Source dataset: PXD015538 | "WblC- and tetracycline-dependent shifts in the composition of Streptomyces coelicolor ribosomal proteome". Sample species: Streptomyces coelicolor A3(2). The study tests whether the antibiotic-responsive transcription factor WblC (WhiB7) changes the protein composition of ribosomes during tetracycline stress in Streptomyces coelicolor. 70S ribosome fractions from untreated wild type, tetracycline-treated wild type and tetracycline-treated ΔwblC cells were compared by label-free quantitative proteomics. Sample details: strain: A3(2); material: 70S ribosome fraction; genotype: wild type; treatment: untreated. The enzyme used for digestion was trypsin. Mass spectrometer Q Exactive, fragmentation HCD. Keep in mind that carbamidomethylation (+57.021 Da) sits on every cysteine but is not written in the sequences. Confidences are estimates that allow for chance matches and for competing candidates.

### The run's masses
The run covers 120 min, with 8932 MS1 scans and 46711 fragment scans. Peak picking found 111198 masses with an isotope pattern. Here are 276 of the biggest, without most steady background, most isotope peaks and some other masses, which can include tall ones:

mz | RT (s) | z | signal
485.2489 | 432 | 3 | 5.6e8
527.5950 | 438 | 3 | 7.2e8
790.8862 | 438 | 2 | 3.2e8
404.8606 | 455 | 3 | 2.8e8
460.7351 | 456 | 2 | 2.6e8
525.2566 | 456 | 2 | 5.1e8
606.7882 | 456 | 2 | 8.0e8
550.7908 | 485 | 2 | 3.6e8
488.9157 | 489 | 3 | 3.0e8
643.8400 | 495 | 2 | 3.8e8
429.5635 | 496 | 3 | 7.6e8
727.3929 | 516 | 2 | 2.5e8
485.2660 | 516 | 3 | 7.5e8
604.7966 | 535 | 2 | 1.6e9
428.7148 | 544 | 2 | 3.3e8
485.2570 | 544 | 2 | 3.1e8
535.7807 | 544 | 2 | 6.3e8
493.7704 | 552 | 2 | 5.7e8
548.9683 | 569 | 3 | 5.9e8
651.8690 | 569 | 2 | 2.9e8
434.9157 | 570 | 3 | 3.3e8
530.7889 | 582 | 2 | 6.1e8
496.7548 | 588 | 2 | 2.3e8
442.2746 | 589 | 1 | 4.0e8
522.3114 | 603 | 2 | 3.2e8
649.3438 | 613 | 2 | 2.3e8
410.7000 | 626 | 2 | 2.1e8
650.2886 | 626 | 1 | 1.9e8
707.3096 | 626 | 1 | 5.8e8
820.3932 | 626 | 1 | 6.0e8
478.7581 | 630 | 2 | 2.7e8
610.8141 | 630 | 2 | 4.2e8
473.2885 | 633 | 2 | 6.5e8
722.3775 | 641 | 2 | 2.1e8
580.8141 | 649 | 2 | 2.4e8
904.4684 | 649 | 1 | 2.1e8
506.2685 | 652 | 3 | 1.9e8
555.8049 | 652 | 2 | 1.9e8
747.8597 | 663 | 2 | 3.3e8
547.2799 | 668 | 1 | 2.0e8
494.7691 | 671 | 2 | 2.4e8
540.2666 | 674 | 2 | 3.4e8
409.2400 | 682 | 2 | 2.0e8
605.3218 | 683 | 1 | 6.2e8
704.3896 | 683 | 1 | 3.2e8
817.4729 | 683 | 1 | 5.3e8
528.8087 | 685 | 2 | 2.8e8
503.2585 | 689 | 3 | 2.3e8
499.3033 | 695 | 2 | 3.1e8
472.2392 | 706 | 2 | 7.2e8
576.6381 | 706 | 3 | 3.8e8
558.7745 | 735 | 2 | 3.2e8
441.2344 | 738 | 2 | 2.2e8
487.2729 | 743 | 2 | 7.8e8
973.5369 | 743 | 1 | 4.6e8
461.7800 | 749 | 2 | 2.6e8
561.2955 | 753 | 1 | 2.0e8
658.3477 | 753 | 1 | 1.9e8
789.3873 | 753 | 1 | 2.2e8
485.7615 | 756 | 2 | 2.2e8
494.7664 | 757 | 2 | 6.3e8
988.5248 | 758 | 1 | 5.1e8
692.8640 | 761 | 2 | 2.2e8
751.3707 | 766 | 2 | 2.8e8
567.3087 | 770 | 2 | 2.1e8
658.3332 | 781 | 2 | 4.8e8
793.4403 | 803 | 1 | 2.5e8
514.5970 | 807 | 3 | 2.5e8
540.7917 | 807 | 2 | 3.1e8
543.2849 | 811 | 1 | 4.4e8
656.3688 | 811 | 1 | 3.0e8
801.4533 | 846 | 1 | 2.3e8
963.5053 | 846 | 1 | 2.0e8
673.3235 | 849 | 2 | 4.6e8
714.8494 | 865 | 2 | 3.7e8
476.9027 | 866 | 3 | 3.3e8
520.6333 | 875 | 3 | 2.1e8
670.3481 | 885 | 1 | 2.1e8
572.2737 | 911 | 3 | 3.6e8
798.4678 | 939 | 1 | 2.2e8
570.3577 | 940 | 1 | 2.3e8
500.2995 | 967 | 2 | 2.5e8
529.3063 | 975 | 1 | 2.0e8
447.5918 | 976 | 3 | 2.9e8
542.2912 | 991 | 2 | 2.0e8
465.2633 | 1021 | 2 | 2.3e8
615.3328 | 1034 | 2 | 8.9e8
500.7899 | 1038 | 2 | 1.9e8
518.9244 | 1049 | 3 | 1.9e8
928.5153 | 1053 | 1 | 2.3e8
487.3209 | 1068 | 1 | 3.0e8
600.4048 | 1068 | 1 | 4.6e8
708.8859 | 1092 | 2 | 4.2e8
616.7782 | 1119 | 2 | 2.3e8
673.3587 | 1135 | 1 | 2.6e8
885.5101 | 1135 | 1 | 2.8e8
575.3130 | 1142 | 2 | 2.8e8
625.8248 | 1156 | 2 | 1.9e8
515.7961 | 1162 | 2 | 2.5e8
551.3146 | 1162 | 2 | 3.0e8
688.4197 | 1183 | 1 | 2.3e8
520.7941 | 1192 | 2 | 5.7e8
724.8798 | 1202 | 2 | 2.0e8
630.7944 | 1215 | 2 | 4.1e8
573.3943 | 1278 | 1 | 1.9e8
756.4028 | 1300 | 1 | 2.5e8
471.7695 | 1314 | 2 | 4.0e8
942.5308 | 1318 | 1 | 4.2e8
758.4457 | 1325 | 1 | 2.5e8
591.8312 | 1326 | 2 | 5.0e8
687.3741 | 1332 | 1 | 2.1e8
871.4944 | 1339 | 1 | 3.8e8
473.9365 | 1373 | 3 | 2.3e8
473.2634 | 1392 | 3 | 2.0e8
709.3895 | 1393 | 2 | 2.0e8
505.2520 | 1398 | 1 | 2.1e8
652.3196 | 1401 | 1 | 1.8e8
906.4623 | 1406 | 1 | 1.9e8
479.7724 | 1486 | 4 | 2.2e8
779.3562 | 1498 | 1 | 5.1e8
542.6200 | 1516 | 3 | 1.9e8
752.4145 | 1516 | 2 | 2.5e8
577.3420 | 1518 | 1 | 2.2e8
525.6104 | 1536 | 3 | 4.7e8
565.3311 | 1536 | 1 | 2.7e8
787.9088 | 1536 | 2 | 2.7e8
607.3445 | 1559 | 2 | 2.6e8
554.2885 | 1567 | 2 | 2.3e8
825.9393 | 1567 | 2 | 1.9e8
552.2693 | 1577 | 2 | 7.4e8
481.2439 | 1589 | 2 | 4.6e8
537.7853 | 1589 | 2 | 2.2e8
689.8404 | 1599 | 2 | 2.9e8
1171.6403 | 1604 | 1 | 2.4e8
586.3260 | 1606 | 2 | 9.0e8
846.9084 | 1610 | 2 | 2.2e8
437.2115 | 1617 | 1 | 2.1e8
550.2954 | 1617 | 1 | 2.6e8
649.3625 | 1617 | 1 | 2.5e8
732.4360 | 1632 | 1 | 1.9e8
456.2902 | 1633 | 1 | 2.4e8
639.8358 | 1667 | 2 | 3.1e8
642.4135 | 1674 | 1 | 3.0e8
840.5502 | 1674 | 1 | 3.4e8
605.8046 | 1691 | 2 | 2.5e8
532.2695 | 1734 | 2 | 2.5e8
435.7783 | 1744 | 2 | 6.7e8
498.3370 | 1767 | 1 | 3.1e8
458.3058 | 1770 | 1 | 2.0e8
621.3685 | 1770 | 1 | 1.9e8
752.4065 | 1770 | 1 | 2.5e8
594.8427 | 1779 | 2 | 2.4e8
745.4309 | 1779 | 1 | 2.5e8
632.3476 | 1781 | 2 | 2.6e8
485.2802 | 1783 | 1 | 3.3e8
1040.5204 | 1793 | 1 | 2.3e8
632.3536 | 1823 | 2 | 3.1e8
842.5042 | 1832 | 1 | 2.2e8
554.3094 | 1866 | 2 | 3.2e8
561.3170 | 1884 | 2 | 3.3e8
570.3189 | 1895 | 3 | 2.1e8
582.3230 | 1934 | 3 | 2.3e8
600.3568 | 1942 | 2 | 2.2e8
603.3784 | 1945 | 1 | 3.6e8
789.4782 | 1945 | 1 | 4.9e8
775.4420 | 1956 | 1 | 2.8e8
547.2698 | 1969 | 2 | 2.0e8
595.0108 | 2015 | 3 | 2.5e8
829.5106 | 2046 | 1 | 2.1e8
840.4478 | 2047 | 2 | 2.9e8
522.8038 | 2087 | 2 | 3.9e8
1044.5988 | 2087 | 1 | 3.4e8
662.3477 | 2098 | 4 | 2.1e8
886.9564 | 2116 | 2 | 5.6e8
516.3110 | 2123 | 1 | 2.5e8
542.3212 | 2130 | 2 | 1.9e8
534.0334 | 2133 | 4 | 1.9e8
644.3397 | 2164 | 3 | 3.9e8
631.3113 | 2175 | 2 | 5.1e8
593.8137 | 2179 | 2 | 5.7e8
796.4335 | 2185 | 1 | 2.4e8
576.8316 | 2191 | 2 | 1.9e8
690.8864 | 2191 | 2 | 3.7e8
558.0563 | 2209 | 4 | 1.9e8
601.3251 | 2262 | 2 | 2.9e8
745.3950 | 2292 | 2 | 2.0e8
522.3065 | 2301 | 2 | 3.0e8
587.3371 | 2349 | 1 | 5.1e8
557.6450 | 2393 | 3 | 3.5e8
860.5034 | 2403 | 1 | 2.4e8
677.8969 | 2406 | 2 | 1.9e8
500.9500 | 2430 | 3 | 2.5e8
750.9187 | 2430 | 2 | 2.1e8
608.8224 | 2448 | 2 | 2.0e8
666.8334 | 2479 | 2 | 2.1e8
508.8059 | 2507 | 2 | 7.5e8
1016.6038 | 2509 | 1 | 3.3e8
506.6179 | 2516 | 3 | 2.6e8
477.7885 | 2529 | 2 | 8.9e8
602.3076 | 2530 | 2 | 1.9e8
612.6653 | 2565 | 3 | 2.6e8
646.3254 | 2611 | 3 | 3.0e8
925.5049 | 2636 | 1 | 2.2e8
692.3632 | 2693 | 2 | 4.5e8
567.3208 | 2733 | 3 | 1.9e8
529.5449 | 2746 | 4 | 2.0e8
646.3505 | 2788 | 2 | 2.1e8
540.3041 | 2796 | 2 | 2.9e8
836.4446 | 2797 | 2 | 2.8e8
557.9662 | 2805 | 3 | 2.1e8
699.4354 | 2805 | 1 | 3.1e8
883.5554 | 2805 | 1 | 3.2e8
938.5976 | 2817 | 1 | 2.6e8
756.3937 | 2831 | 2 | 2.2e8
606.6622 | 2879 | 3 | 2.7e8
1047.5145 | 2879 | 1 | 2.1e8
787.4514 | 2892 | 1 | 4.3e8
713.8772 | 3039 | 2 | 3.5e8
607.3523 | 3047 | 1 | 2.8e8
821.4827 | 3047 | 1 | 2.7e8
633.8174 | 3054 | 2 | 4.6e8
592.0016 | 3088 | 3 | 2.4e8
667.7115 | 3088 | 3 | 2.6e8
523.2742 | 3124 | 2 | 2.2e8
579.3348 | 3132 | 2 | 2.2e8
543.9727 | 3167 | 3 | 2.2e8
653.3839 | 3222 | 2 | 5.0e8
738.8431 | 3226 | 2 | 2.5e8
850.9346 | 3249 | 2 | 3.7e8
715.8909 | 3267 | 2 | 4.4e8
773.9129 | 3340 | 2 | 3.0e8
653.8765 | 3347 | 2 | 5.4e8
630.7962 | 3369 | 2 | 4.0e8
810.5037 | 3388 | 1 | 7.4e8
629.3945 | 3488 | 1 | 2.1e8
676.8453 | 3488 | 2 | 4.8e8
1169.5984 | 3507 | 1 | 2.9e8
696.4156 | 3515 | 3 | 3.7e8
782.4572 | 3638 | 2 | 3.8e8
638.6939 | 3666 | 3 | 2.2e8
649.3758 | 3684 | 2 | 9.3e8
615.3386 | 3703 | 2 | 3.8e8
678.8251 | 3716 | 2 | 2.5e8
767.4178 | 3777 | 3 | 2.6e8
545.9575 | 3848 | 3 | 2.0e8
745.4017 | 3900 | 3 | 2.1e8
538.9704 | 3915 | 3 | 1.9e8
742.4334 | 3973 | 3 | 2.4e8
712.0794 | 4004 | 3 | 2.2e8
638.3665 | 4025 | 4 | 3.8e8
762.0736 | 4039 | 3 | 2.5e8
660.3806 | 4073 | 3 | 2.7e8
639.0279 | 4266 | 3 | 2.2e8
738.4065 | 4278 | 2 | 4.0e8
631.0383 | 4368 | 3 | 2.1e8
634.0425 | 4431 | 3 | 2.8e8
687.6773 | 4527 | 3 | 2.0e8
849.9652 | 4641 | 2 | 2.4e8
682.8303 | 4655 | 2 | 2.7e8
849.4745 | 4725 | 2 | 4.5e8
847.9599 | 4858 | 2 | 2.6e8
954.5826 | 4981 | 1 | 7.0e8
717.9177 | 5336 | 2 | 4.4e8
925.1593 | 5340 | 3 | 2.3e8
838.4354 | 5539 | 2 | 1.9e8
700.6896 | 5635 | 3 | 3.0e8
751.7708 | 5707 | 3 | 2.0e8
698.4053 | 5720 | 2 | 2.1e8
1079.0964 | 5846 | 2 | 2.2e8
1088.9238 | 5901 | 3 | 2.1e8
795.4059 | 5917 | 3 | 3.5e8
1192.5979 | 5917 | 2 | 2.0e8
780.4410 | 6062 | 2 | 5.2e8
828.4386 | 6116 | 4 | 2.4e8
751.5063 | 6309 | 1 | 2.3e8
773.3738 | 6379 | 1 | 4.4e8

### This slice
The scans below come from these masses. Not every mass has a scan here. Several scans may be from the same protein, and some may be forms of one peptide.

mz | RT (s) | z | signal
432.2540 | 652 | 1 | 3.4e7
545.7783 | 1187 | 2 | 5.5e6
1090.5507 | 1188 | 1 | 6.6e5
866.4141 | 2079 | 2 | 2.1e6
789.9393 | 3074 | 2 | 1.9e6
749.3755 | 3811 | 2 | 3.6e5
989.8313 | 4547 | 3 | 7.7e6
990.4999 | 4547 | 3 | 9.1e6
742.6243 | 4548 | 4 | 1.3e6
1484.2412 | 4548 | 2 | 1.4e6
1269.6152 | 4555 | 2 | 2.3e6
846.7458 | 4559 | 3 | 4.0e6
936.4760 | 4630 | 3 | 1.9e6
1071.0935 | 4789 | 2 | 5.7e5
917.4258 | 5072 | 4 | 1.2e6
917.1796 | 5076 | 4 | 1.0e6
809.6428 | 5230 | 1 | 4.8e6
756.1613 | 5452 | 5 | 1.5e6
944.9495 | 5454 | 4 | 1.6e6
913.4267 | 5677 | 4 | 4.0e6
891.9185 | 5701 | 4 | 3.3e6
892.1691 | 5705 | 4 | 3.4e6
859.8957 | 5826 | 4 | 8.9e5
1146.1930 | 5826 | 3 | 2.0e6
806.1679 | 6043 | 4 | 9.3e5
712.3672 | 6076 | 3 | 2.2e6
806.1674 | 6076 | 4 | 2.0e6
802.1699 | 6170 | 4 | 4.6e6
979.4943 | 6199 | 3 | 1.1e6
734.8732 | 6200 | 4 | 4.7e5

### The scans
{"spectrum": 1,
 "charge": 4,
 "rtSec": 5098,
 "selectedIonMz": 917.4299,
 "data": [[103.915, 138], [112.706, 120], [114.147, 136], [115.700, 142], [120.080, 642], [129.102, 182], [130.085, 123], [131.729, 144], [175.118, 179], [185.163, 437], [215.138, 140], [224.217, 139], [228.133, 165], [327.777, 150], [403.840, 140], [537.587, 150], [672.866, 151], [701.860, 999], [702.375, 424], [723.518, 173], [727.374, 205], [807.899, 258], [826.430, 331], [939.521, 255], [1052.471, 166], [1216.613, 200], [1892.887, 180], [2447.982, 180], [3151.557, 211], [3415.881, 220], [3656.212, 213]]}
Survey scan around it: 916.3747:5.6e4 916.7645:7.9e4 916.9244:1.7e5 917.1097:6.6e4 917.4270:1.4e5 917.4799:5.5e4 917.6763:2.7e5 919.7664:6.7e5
Peptide call: GRIDDLGVLFEM[Oxidation]AEEEDDPDTRAEAESELAAVR picked at isotope +2
Probability correct: 0.60
From: Peptide chain release factor 2 (prfB, Q53915), if the peptide is right
Interpreted peaks: 120.080 is immonium F, 175.118 is y1, 701.860 is y13^2, 727.374 is b7, 807.899 is y15^2, 826.430 is b8, 939.521 is b9

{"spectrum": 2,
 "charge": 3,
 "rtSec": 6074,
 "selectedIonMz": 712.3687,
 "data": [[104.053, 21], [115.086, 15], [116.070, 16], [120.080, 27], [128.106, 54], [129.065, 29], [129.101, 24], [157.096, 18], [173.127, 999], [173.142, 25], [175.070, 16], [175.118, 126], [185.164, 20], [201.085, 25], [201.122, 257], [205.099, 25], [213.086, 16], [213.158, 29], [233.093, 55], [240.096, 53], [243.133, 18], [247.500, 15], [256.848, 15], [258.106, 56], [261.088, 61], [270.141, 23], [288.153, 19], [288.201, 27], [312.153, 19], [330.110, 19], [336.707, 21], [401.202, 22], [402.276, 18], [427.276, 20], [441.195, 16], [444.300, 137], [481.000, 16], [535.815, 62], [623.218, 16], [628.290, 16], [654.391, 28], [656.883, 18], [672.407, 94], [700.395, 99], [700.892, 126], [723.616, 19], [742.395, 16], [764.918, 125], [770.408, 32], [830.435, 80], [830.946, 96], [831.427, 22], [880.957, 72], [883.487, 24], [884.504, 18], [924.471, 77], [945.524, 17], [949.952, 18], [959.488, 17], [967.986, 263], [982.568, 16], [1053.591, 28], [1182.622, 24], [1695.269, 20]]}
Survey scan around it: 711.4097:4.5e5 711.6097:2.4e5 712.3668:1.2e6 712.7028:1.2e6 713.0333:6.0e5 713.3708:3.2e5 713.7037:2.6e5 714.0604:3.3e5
Peptide call: SLSSTMESIEAVLDLDRLR
Probability correct: 0.99
From: Peptide chain release factor 2 (prfB, Q53915)
Interpreted peaks: 104.053 is immonium M, 173.127 is a2, 175.070 is internal SS, 175.118 is y1, 185.164 is internal VL-28, 201.085 is internal EA, 201.122 is b2, 205.099 is internal TM-28, 213.158 is internal VL, 233.093 is internal TM, 243.133 is internal IE, 261.088 is internal ME, 270.141 is b3-18, 288.153 is b3, 288.201 is y2, 336.707 is y5^2, 401.202 is internal SIEA, 427.276 is y3-17, 444.300 is y3, 535.815 is y9^2, 654.391 is y5-18, 656.883 is y11^2, 672.407 is y5, 700.395 is y12^2, 700.892 is y12^2 iso1, 764.918 is y13^2, 770.408 is y6-17, 830.435 is y14^2, 880.957 is y15^2, 883.487 is y7-17, 924.471 is y16^2, 967.986 is y17^2, 982.568 is y8-17, 1053.591 is y9-17

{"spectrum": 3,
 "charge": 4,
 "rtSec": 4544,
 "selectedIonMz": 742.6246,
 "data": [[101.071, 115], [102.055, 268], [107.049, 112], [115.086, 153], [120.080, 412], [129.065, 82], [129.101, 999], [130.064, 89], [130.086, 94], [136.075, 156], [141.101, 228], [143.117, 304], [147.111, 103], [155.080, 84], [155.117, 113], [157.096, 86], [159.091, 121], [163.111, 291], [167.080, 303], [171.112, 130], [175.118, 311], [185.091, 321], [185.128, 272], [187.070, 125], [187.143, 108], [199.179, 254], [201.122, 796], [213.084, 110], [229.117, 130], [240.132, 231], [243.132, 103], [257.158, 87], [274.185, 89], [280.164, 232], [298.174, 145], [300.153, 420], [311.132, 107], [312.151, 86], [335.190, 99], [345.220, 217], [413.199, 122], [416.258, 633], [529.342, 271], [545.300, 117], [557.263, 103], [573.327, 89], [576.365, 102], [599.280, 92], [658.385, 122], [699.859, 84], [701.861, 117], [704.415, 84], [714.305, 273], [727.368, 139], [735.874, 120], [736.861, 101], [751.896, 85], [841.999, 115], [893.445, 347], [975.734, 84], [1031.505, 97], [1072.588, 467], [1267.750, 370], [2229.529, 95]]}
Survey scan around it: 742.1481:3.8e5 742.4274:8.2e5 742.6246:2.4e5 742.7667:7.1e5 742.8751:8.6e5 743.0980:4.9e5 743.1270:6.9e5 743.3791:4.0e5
Peptide call: ADIAVLEEQAAAPSLWDDPEAAQKITSK
Probability correct: 0.90
From: Peptide chain release factor 2 (prfB, Q53915)
Interpreted peaks: 101.071 is immonium Q, 102.055 is immonium E, 129.101 is y1-18, 130.086 is y1-17, 147.111 is y1, 159.091 is immonium W, 187.070 is b2, 300.153 is b3, 335.190 is y3, 576.365 is y5, 893.445 is y16^2, 1072.588 is y10

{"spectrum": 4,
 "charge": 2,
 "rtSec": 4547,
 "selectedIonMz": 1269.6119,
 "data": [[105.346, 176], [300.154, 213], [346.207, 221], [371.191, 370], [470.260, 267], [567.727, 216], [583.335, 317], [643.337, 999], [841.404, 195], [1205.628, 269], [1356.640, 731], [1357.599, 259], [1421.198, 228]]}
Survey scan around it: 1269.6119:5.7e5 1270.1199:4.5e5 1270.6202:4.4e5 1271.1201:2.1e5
Peptide call: ADIAVLEEQAAAPSLWDDPEAAQK
Probability correct: 0.90
From: Peptide chain release factor 2 (prfB, Q53915)
Interpreted peaks: 300.154 is b3, 346.207 is y3, 371.191 is b4, 470.260 is b5, 583.335 is b6, 643.337 is y6, 1356.640 is y12

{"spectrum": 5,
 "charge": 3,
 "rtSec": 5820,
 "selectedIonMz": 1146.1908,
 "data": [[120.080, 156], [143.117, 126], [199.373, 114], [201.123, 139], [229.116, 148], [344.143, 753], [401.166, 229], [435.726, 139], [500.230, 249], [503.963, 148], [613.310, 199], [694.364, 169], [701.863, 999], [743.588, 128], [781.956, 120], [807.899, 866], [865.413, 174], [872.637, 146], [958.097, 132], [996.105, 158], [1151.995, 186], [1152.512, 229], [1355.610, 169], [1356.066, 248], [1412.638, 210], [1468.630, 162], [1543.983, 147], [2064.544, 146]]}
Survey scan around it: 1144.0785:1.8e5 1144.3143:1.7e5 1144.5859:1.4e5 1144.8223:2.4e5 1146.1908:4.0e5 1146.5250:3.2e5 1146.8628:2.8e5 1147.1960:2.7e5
Peptide call: IDDLGVLFEMAEEEDDPDTRAEAESELAAVR picked at isotope +1
Probability correct: 0.90
From: Peptide chain release factor 2 (prfB, Q53915)
Interpreted peaks: 120.080 is immonium F, 201.123 is a2, 229.116 is b2, 344.143 is b3, 401.166 is internal DDLG, 613.310 is b6, 701.863 is y13^2, 807.899 is y15^2, 865.413 is y16^2, 1151.995 is y21^2

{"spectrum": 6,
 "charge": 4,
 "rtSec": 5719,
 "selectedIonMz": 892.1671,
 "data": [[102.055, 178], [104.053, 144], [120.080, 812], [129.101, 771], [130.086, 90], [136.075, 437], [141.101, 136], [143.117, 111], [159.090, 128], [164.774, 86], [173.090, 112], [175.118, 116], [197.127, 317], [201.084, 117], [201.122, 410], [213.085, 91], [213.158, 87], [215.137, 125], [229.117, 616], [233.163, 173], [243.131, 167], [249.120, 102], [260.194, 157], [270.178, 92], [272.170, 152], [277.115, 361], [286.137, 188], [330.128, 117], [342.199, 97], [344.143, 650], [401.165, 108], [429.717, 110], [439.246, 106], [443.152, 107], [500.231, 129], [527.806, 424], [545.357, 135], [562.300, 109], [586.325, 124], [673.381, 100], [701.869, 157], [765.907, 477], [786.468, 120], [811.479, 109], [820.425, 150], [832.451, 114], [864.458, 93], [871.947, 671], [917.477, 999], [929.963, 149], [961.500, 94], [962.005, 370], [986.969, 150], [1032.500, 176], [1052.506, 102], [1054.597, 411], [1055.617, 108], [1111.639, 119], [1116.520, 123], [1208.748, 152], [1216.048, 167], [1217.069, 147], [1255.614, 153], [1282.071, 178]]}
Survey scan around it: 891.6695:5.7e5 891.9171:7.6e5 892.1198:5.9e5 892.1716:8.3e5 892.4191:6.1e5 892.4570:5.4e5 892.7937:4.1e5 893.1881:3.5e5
Peptide call: IDDLGVLFEMAEEEDDPDTRAEAESELAAVRK picked at isotope +2
Probability correct: 0.60
From: Peptide chain release factor 2 (prfB, Q53915), if the peptide is right
Interpreted peaks: 102.055 is immonium E, 104.053 is immonium M, 120.080 is immonium F, 129.101 is y1-18, 130.086 is y1-17, 201.122 is a2, 229.117 is b2, 270.178 is internal LGV, 286.137 is internal DLG, 330.128 is internal AEE, 344.143 is b3, 401.165 is internal DDLG, 765.907 is y14^2, 786.468 is y7, 871.947 is y16^2, 986.969 is y18^2, 1216.048 is y22^2

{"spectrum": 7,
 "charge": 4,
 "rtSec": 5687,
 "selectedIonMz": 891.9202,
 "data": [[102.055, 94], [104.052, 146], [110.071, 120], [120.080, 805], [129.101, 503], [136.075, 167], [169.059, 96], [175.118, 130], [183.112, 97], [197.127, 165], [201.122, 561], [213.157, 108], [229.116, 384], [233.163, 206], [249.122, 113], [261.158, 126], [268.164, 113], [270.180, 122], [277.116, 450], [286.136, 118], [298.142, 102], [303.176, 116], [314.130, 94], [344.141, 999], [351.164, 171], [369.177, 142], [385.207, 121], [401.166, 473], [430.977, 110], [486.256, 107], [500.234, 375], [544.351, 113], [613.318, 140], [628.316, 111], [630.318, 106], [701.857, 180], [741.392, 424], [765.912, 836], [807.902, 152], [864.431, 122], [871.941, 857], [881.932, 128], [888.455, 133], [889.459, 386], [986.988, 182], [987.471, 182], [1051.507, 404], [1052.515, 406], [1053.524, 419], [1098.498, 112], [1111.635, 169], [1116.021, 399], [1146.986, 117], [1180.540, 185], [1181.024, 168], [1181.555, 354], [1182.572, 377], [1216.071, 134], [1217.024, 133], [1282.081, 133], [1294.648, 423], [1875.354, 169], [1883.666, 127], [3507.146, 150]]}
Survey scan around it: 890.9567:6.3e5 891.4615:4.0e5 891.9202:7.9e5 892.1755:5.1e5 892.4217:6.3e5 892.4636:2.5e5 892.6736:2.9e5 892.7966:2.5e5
Peptide call: IDDLGVLFEMAEEEDDPDTRAEAESELAAVRK picked at isotope +1
Probability correct: 0.90
From: Peptide chain release factor 2 (prfB, Q53915)
Interpreted peaks: 102.055 is immonium E, 104.052 is immonium M, 120.080 is immonium F, 129.101 is y1-18, 201.122 is a2, 229.116 is b2, 270.180 is internal LGV, 286.136 is internal DLG, 344.141 is b3, 385.207 is internal DLGV, 401.166 is internal DDLG, 544.351 is y5, 613.318 is b6, 765.912 is y14^2, 871.941 is y16^2, 986.988 is y18^2, 1051.507 is y19^2, 1116.021 is y20^2, 1180.540 is y21^2, 1216.071 is y22^2

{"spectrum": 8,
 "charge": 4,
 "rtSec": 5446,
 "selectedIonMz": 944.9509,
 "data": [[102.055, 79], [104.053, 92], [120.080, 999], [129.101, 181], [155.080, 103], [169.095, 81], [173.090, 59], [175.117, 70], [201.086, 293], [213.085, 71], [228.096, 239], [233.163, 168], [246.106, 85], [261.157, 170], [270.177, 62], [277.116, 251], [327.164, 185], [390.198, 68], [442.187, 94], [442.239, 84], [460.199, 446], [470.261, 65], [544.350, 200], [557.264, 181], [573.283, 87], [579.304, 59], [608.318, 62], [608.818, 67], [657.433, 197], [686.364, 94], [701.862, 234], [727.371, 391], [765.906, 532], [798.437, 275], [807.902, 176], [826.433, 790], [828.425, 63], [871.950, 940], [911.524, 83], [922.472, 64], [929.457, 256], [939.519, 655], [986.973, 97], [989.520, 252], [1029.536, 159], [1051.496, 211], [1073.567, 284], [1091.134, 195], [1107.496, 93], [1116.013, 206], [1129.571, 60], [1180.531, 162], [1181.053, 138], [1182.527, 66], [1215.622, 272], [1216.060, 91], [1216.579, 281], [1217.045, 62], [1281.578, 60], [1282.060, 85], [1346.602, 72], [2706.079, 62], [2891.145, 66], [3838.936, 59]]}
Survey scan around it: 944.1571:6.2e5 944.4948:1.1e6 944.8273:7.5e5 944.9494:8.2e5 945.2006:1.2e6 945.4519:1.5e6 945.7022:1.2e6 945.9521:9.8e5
Peptide call: GRIDDLGVLFEMAEEEDDPDTRAEAESELAAVRK
Probability correct: 0.90
From: Peptide chain release factor 2 (prfB, Q53915)
Interpreted peaks: 102.055 is immonium E, 104.053 is immonium M, 120.080 is immonium F, 129.101 is y1-18, 173.090 is internal AE-28, 201.086 is internal AE, 213.085 is internal DP, 233.163 is internal LF-28, 261.157 is internal LF, 270.177 is internal LGV, 277.116 is internal FE, 327.164 is b6-17^2, 390.198 is internal LFE, 442.239 is b4, 470.261 is b9^2, 544.350 is y5, 557.264 is b5, 608.318 is b11^2, 608.818 is b11^2 iso1, 657.433 is y6, 727.371 is b7, 765.906 is y14^2, 798.437 is a8, 826.433 is b8, 871.950 is y16^2, 911.524 is a9, 929.457 is y17^2, 939.519 is b9, 986.973 is y18^2, 1051.496 is y19^2, 1073.567 is y10, 1107.496 is y20-17^2, 1116.013 is y20^2, 1180.531 is y21^2, 1215.622 is b11, 1216.060 is y22^2, 1281.578 is y23^2

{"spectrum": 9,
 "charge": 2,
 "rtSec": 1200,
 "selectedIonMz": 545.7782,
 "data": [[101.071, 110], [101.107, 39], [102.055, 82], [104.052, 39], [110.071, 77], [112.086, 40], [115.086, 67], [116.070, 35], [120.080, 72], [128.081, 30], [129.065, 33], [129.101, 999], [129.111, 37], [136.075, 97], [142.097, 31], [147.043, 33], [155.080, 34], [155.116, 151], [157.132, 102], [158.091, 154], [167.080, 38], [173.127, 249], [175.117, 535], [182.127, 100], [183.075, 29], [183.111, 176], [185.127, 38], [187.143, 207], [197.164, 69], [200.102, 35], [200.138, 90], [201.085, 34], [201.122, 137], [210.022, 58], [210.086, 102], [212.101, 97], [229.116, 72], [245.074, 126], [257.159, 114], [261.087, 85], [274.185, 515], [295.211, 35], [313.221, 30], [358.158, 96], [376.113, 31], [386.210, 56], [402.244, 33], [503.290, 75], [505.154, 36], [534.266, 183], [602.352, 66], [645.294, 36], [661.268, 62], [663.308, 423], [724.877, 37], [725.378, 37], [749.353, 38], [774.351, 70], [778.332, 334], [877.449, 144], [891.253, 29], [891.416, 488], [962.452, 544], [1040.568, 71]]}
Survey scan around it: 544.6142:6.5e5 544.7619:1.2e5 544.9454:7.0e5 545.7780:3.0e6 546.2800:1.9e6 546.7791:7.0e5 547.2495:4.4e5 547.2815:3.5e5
Peptide call: KALDEMEVR
Probability correct: 0.99
From: Peptide chain release factor 2 (prfB, Q53915)
Interpreted peaks: 101.107 is a1, 102.055 is immonium E, 104.052 is immonium M, 112.086 is immonium R-17, 129.111 is immonium R, 157.132 is internal AL-28, 158.091 is y1-17, 175.117 is y1, 182.127 is b2-18, 183.111 is b2-17, 185.127 is internal AL, 200.138 is b2, 201.122 is internal LD-28, 229.116 is internal LD, 245.074 is internal DE, 257.159 is y2-17, 261.087 is internal EM, 274.185 is y2, 295.211 is b3-18, 313.221 is b3, 358.158 is internal LDE, 376.113 is internal DEM, 505.154 is internal DEME, 534.266 is y4, 645.294 is y5-18, 663.308 is y5, 778.332 is y6, 891.416 is y7, 962.452 is y8

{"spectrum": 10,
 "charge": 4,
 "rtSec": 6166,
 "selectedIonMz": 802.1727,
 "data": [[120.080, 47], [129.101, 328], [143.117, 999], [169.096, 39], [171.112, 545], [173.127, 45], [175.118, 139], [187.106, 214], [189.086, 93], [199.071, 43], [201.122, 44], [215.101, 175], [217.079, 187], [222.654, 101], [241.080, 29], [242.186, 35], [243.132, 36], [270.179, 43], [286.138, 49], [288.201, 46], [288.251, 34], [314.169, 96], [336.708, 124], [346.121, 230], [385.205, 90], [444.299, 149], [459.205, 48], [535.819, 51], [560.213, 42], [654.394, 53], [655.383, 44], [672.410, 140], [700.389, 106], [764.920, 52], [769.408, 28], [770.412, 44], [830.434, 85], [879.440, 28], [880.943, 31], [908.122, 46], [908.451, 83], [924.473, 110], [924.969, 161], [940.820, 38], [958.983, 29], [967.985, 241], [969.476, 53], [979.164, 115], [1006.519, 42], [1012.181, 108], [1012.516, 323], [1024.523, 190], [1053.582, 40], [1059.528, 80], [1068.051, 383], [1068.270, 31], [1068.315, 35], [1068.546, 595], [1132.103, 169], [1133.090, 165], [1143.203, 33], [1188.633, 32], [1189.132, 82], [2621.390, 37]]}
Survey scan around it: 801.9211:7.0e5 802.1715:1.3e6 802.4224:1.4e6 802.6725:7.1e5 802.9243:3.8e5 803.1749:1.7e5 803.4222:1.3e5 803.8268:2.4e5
Peptide call: AVVDVSEELKSLSSTMESIEAVLDLDRLR picked at isotope +1
Probability correct: 0.99
From: Peptide chain release factor 2 (prfB, Q53915)
Interpreted peaks: 143.117 is a2, 169.096 is internal VS-18, 171.112 is b2, 173.127 is internal SL-28, 175.118 is y1, 187.106 is internal VS, 189.086 is internal ST, 199.071 is internal SE-18, 201.122 is internal SL, 215.101 is internal VD, 217.079 is internal SE, 222.654 is y3^2, 242.186 is a3, 243.132 is internal EL, 270.179 is b3, 288.201 is y2, 314.169 is internal VVD, 336.708 is y5^2, 346.121 is internal SEE, 385.205 is b4, 444.299 is y3, 459.205 is internal SEEL, 535.819 is y9^2, 654.394 is y5-18, 655.383 is y5-17, 672.410 is y5, 700.389 is y12^2, 764.920 is y13^2, 770.412 is y6-17, 830.434 is y14^2, 924.473 is y16^2, 924.969 is y16^2 iso1, 940.820 is y25^3, 958.983 is y17-18^2, 967.985 is y17^2, 979.164 is y26^3, 1012.181 is y27^3, 1012.516 is y27^3 iso1, 1024.523 is y18^2, 1059.528 is y19-17^2, 1068.051 is y19^2, 1068.546 is y19^2 iso1, 1132.103 is y20^2, 1188.633 is y21^2, 1189.132 is y21^2 iso1

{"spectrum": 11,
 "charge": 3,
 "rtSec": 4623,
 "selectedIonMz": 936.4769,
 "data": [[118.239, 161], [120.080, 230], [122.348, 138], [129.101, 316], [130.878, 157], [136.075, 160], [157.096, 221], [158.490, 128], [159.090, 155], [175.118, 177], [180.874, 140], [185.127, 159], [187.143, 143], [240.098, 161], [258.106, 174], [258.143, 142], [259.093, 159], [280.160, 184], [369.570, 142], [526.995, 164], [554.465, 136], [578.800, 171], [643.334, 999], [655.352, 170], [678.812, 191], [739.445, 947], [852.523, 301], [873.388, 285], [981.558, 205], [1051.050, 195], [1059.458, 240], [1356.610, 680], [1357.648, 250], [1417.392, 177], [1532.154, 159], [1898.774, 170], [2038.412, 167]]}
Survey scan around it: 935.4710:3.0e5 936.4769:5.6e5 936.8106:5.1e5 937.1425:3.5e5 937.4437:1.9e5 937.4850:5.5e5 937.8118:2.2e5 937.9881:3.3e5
Against scan 4, this peptide measures about 269.20 Da heavier. Shared peaks include that scan's y6 and y12. Moved by the same mass: that scan's b5 to 739.445 (b7 here), b6 to 852.523 (b8 here).
Peptide call: LRADIAVLEEQAAAPSLWDDPEAAQK
Probability correct: 0.90
From: Peptide chain release factor 2 (prfB, Q53915)
Interpreted peaks: 129.101 is y1-18, 159.090 is immonium W, 185.127 is internal IA, 258.106 is internal EQ, 258.143 is y2-17, 643.334 is y6, 655.352 is b12^2, 678.812 is y12^2, 739.445 is b7, 852.523 is b8, 873.388 is y8, 981.558 is b9, 1059.458 is y9, 1356.610 is y12

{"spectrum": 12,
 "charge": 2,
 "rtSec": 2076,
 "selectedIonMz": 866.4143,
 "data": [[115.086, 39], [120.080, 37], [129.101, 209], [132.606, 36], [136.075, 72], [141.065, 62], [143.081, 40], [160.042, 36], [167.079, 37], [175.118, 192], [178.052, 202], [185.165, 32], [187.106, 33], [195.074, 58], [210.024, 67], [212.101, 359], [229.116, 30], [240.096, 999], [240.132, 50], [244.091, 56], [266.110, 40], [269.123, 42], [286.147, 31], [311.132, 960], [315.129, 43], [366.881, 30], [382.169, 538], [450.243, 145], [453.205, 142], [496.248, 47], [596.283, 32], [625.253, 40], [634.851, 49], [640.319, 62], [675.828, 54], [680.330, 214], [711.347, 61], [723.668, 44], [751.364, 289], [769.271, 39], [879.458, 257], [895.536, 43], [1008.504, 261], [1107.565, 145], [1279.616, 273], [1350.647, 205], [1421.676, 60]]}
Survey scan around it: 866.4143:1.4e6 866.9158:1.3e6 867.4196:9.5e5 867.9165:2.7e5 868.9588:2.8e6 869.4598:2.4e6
Peptide call: unassigned

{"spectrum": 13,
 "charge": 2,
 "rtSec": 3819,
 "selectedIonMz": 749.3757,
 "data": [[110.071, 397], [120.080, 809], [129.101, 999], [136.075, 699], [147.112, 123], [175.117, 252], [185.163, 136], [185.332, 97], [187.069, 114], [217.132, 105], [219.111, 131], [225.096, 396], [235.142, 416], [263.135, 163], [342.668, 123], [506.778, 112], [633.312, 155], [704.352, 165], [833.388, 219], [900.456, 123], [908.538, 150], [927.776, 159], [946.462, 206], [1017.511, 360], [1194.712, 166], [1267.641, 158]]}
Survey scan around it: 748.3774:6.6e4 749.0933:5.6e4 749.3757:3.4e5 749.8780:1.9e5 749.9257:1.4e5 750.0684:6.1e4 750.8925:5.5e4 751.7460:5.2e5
Peptide call: YVFAAIEAGCAAVR
Probability correct: 0.99
From: 4-hydroxy-3-methylbut-2-en-1-yl diphosphate synthase (flavodoxin) 1 (ispG1, Q9X7W2) (or a close relative)
Interpreted peaks: 120.080 is immonium F, 136.075 is immonium Y, 175.117 is y1, 219.111 is internal FA, 235.142 is a2, 263.135 is b2, 633.312 is y6, 704.352 is y7, 833.388 is y8, 946.462 is y9, 1017.511 is y10

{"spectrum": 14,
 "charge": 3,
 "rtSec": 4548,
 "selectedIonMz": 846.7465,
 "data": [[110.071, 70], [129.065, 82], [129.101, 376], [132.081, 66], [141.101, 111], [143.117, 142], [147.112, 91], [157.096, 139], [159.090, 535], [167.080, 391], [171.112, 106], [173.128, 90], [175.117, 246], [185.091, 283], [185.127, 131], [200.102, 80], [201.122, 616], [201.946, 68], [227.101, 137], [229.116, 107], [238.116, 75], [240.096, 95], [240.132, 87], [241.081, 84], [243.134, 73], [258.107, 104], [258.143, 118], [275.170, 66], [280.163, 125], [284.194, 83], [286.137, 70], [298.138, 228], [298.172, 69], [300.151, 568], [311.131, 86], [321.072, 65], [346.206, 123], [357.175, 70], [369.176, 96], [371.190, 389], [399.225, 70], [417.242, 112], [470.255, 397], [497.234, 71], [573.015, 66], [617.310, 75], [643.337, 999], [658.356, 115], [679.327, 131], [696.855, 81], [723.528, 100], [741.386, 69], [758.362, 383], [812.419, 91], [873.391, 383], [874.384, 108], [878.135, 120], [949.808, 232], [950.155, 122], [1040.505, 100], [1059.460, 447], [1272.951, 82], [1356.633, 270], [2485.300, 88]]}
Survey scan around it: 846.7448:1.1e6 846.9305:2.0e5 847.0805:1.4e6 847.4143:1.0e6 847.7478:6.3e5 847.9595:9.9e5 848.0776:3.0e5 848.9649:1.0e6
The same neutral mass as scan 4, at another charge and at about the same time. Shared peaks include that scan's b3, b4, b5, y3, y6 and y12.
Peptide call: ADIAVLEEQAAAPSLWDDPEAAQK
Probability correct: 0.98
From: Peptide chain release factor 2 (prfB, Q53915)
Interpreted peaks: 129.101 is y1-18, 143.117 is internal AV-28, 147.112 is y1, 157.096 is internal PS-28, 159.090 is immonium W, 167.080 is internal PS-18, 171.112 is internal AV, 173.128 is internal SL-28, 185.091 is internal PS, 185.127 is internal IA, 200.102 is internal QA, 201.122 is internal SL, 227.101 is internal PE, 229.116 is internal DI, 240.096 is internal EQ-18, 240.132 is internal AAP, 243.134 is internal LE, 258.107 is internal EQ, 258.143 is y2-17, 275.170 is y2, 280.163 is internal PSL-18, 284.194 is internal IAV, 298.138 is internal PEA, 298.172 is internal PSL, 300.151 is b3, 346.206 is y3, 369.176 is internal PEAA, 371.190 is b4, 417.242 is y4, 470.255 is b5, 497.234 is internal PEAAQ, 643.337 is y6, 758.362 is y7, 873.391 is y8, 1059.460 is y9, 1356.633 is y12

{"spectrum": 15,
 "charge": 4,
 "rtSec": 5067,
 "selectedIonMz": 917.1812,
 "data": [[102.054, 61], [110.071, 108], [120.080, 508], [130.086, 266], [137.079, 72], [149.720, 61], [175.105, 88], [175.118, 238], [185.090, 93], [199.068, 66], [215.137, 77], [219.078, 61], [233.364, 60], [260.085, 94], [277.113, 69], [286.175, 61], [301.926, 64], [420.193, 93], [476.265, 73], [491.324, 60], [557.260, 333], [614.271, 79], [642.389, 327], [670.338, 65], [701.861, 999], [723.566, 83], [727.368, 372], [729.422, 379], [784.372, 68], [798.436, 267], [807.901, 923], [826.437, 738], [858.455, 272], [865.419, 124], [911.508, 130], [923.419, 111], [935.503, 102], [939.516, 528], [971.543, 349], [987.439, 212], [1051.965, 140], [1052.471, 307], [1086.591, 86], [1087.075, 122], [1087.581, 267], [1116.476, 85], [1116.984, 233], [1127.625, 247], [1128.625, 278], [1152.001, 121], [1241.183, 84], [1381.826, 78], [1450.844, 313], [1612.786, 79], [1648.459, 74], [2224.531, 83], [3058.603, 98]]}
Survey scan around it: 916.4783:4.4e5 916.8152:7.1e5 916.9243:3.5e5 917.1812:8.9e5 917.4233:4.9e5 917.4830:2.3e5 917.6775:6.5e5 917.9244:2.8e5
Peptide call: GRIDDLGVLFEM[Oxidation]AEEEDDPDTRAEAESELAAVR picked at isotope +1
Probability correct: 0.90
From: Peptide chain release factor 2 (prfB, Q53915)
Interpreted peaks: 102.054 is immonium E, 120.080 is immonium F, 175.118 is y1, 219.078 is internal M[Oxidation]A, 277.113 is internal FE, 557.260 is b5, 670.338 is b6, 701.861 is y13^2, 727.368 is b7, 798.436 is a8, 807.901 is y15^2, 826.437 is b8, 865.419 is y16^2, 939.516 is b9, 987.439 is y18^2, 1051.965 is y19^2, 1052.471 is y19^2 iso1, 1086.591 is b10, 1116.476 is y20^2, 1116.984 is y20^2 iso1, 1152.001 is y21^2

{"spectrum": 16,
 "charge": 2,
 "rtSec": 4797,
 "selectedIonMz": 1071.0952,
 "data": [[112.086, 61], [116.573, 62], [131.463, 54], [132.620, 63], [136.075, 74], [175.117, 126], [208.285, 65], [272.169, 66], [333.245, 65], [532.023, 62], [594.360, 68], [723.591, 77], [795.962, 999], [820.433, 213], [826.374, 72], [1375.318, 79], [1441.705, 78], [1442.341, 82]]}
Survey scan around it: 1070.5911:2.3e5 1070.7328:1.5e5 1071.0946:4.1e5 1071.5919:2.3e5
Peptide call: no confident match

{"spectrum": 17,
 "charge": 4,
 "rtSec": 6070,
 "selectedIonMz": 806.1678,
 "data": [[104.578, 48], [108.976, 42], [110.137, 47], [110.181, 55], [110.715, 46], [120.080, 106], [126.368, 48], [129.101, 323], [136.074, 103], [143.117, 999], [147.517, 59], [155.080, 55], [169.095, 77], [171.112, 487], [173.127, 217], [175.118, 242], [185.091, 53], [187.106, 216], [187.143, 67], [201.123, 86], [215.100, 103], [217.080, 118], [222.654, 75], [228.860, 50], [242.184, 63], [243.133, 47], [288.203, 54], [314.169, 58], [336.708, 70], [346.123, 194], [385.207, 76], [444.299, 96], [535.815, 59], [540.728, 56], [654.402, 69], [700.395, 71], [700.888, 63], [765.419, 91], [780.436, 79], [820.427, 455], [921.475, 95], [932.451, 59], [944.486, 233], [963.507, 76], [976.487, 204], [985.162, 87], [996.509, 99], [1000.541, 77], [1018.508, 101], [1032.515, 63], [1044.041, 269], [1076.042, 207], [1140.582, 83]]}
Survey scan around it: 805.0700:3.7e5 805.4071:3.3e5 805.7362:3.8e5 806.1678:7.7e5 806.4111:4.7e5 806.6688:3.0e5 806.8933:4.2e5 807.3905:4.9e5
Peptide call: AVVDVSEELKSLSSTM[Oxidation]ESIEAVLDLDRLR picked at isotope +1
Probability correct: 0.90
From: Peptide chain release factor 2 (prfB, Q53915)
Interpreted peaks: 143.117 is a2, 171.112 is b2, 175.118 is y1, 222.654 is y3^2, 242.184 is a3, 288.203 is y2, 314.169 is internal VVD, 336.708 is y5^2, 346.123 is internal SEE, 385.207 is b4, 444.299 is y3, 535.815 is y9^2, 654.402 is y5-18, 700.395 is y12^2, 1032.515 is y18^2, 1044.041 is y19-64^2, 1076.042 is y19^2, 1140.582 is b11-17

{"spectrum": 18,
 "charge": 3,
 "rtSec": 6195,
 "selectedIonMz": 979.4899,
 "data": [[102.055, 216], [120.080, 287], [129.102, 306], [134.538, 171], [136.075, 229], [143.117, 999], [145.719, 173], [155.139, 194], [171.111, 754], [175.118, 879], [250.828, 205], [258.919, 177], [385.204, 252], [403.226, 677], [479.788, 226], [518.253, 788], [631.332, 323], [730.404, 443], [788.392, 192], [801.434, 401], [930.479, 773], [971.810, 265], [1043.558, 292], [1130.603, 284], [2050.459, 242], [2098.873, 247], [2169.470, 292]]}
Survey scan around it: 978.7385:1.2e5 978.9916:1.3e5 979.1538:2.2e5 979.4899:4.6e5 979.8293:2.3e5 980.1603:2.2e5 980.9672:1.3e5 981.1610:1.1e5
Peptide call: AVVDVSEELKSLSSTMESIEAVLDLDR picked at isotope +1
Probability correct: 0.90
From: Peptide chain release factor 2 (prfB, Q53915)
Interpreted peaks: 102.055 is immonium E, 143.117 is a2, 171.111 is b2, 175.118 is y1, 385.204 is b4, 403.226 is y3, 518.253 is y4, 631.332 is y5, 730.404 is y6, 801.434 is y7, 930.479 is y8, 1043.558 is y9, 1130.603 is y10

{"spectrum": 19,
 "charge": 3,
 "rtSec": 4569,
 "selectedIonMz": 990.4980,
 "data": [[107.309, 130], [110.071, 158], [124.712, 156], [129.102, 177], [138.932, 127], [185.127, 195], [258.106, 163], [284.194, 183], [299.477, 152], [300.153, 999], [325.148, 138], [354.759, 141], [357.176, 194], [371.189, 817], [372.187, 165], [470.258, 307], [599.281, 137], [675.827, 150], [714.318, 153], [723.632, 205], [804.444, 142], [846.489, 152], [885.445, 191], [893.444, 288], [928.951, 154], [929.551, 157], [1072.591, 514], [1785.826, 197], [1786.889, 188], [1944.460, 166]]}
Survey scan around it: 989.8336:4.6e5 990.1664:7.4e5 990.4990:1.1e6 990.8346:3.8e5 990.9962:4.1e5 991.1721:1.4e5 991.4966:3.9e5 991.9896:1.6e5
Peptide call: ADIAVLEEQAAAPSLWDDPEAAQKITSK picked at isotope +2
Probability correct: 0.60
From: Peptide chain release factor 2 (prfB, Q53915), if the peptide is right
Interpreted peaks: 129.102 is y1-18, 185.127 is internal IA, 258.106 is internal EQ, 284.194 is internal IAV, 300.153 is b3, 371.189 is b4, 470.258 is b5, 846.489 is y8, 893.444 is y16^2, 1072.591 is y10

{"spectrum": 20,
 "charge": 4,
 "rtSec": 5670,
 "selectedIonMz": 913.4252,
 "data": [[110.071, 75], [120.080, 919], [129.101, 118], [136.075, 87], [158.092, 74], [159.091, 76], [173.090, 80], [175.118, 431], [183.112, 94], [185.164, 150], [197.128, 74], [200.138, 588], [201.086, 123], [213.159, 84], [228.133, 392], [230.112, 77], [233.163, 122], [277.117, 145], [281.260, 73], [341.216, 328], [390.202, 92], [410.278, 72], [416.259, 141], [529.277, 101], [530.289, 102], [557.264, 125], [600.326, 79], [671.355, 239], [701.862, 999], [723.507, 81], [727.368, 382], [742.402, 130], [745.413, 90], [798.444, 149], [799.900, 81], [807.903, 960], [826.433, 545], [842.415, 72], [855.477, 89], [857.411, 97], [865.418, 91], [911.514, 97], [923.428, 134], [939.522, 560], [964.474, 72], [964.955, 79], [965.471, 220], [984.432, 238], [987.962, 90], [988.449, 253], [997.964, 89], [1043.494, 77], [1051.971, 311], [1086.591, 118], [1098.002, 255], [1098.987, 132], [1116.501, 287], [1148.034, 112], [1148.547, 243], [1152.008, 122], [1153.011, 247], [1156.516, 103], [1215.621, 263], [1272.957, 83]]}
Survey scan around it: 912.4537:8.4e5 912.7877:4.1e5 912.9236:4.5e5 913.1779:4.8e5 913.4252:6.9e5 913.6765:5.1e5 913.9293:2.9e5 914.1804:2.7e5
Peptide call: GRIDDLGVLFEMAEEEDDPDTRAEAESELAAVR picked at isotope +2
Probability correct: 0.90
From: Peptide chain release factor 2 (prfB, Q53915)
Interpreted peaks: 120.080 is immonium F, 158.092 is y1-17, 173.090 is internal AE-28, 175.118 is y1, 185.164 is internal VL-28, 201.086 is internal AE, 213.159 is internal VL, 277.117 is internal FE, 390.202 is internal LFE, 416.259 is y4, 557.264 is b5, 701.862 is y13^2, 727.368 is b7, 745.413 is y7, 798.444 is a8, 807.903 is y15^2, 826.433 is b8, 865.418 is y16^2, 939.522 is b9, 1051.971 is y19^2, 1086.591 is b10, 1116.501 is y20^2, 1152.008 is y21^2, 1215.621 is b11

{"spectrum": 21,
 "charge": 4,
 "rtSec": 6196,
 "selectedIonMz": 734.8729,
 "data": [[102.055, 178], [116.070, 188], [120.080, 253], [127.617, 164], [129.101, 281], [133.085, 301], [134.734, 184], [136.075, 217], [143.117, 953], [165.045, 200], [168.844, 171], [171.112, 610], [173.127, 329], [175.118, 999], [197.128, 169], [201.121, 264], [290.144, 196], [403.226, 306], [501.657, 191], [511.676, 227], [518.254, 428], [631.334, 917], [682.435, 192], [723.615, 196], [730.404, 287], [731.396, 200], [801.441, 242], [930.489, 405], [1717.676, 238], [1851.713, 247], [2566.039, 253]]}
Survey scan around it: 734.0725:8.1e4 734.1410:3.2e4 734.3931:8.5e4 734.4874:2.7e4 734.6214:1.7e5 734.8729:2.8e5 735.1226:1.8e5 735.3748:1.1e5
Peptide call: AVVDVSEELKSLSSTMESIEAVLDLDR picked at isotope +1
Probability correct: 0.90
From: Peptide chain release factor 2 (prfB, Q53915)
Interpreted peaks: 102.055 is immonium E, 143.117 is a2, 171.112 is b2, 173.127 is internal SL-28, 175.118 is y1, 201.121 is internal SL, 290.144 is y2, 403.226 is y3, 518.254 is y4, 631.334 is y5, 730.404 is y6, 801.441 is y7, 930.489 is y8

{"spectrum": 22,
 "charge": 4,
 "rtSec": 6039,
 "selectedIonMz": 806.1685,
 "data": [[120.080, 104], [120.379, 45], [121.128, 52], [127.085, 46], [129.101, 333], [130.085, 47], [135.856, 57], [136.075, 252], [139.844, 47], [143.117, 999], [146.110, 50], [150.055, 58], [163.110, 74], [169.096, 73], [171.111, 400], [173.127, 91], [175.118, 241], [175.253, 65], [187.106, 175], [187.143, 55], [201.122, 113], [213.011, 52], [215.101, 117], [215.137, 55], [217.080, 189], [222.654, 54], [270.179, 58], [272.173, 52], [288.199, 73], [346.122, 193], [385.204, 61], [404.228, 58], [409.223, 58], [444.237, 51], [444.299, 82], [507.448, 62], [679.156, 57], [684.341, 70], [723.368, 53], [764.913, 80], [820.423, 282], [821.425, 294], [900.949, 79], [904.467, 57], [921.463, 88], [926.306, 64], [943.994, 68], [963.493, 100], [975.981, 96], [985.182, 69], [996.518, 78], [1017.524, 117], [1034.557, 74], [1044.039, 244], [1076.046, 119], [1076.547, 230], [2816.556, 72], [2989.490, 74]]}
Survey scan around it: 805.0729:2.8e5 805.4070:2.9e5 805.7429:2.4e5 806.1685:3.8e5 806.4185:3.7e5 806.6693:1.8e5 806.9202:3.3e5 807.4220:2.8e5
Peptide call: AVVDVSEELKSLSSTM[Oxidation]ESIEAVLDLDRLR picked at isotope +1
Probability correct: 0.90
From: Peptide chain release factor 2 (prfB, Q53915)
Interpreted peaks: 143.117 is a2, 171.111 is b2, 175.118 is y1, 222.654 is y3^2, 270.179 is b3, 288.199 is y2, 346.122 is internal SEE, 385.204 is b4, 444.299 is y3, 764.913 is y13^2, 975.981 is y17^2, 1017.524 is y27^3, 1044.039 is y19-64^2, 1076.046 is y19^2, 1076.547 is y19^2 iso1

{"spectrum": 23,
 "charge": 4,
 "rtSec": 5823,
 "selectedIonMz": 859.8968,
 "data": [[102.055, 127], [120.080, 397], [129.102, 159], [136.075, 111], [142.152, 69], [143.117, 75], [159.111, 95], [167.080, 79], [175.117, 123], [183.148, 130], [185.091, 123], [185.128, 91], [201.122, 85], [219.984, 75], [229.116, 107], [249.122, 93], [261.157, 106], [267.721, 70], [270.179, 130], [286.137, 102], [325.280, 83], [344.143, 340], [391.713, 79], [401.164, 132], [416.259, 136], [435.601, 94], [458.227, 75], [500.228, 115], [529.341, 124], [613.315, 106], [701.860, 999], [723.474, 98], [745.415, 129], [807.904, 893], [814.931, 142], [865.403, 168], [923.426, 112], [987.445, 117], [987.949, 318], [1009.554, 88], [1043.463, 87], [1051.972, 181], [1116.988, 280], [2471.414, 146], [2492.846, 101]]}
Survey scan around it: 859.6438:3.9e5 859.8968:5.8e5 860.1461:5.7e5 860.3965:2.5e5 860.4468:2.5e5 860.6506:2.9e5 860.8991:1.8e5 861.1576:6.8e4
Peptide call: IDDLGVLFEMAEEEDDPDTRAEAESELAAVR picked at isotope +1
Probability correct: 0.90
From: Peptide chain release factor 2 (prfB, Q53915)
Interpreted peaks: 102.055 is immonium E, 120.080 is immonium F, 175.117 is y1, 185.128 is internal LA, 201.122 is a2, 229.116 is b2, 261.157 is internal LF, 270.179 is internal LGV, 286.137 is internal DLG, 344.143 is b3, 401.164 is internal DDLG, 416.259 is y4, 529.341 is y5, 613.315 is b6, 701.860 is y13^2, 745.415 is y7, 807.904 is y15^2, 865.403 is y16^2, 987.445 is y18^2, 987.949 is y18^2 iso1, 1043.463 is y19-17^2, 1051.972 is y19^2

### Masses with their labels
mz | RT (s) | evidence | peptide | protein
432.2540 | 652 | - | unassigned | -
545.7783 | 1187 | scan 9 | KALDEMEVR | prfB
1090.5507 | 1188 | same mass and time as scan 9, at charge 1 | KALDEMEVR | prfB
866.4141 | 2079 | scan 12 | unassigned | -
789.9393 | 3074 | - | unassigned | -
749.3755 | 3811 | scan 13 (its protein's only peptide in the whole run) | YVFAAIEAGCAAVR | ispG1 (or a close relative) (rests on one peptide)
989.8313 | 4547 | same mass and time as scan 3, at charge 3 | ADIAVLEEQAAAPSLWDDPEAAQKITSK | prfB
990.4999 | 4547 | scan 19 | ADIAVLEEQAAAPSLWDDPEAAQKITSK picked at isotope +2 (uncertain) | prfB, if the peptide is right
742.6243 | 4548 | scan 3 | ADIAVLEEQAAAPSLWDDPEAAQKITSK | prfB
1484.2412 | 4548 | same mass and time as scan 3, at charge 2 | ADIAVLEEQAAAPSLWDDPEAAQKITSK | prfB
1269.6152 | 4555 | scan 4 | ADIAVLEEQAAAPSLWDDPEAAQK | prfB
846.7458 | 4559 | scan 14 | ADIAVLEEQAAAPSLWDDPEAAQK | prfB
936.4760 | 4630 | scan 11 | LRADIAVLEEQAAAPSLWDDPEAAQK | prfB
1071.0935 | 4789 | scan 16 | unassigned | -
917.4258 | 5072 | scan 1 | GRIDDLGVLFEM[Oxidation]AEEEDDPDTRAEAESELAAVR picked at isotope +2 (uncertain) | prfB, if the peptide is right
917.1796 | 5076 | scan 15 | GRIDDLGVLFEM[Oxidation]AEEEDDPDTRAEAESELAAVR picked at isotope +1 | prfB
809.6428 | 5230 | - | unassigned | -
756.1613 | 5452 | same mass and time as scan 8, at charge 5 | GRIDDLGVLFEMAEEEDDPDTRAEAESELAAVRK | prfB
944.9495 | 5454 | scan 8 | GRIDDLGVLFEMAEEEDDPDTRAEAESELAAVRK | prfB
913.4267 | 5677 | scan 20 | GRIDDLGVLFEMAEEEDDPDTRAEAESELAAVR picked at isotope +2 | prfB
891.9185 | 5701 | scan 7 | IDDLGVLFEMAEEEDDPDTRAEAESELAAVRK picked at isotope +1 | prfB
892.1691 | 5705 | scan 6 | IDDLGVLFEMAEEEDDPDTRAEAESELAAVRK picked at isotope +2 (uncertain) | prfB, if the peptide is right
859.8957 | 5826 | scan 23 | IDDLGVLFEMAEEEDDPDTRAEAESELAAVR picked at isotope +1 | prfB
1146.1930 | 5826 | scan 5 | IDDLGVLFEMAEEEDDPDTRAEAESELAAVR picked at isotope +1 | prfB
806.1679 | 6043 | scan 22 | AVVDVSEELKSLSSTM[Oxidation]ESIEAVLDLDRLR picked at isotope +1 | prfB
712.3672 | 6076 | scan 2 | SLSSTMESIEAVLDLDRLR | prfB
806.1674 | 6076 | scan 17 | AVVDVSEELKSLSSTM[Oxidation]ESIEAVLDLDRLR picked at isotope +1 | prfB
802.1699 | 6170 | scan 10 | AVVDVSEELKSLSSTMESIEAVLDLDRLR picked at isotope +1 | prfB
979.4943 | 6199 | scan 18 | AVVDVSEELKSLSSTMESIEAVLDLDR picked at isotope +1 | prfB
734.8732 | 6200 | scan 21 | AVVDVSEELKSLSSTMESIEAVLDLDR picked at isotope +1 | prfB

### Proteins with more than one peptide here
- Scans 2, 3, 4, 5, 7, 8, 9, 10, 11, 14, 15, 17, 18, 20, 21, 22 and 23: 11 peptides of Peptide chain release factor 2 (prfB, Q53915). These scans cover residues 2-58 and 74-115 of its 368 residues. Scans 1, 6 and 19 may belong here too.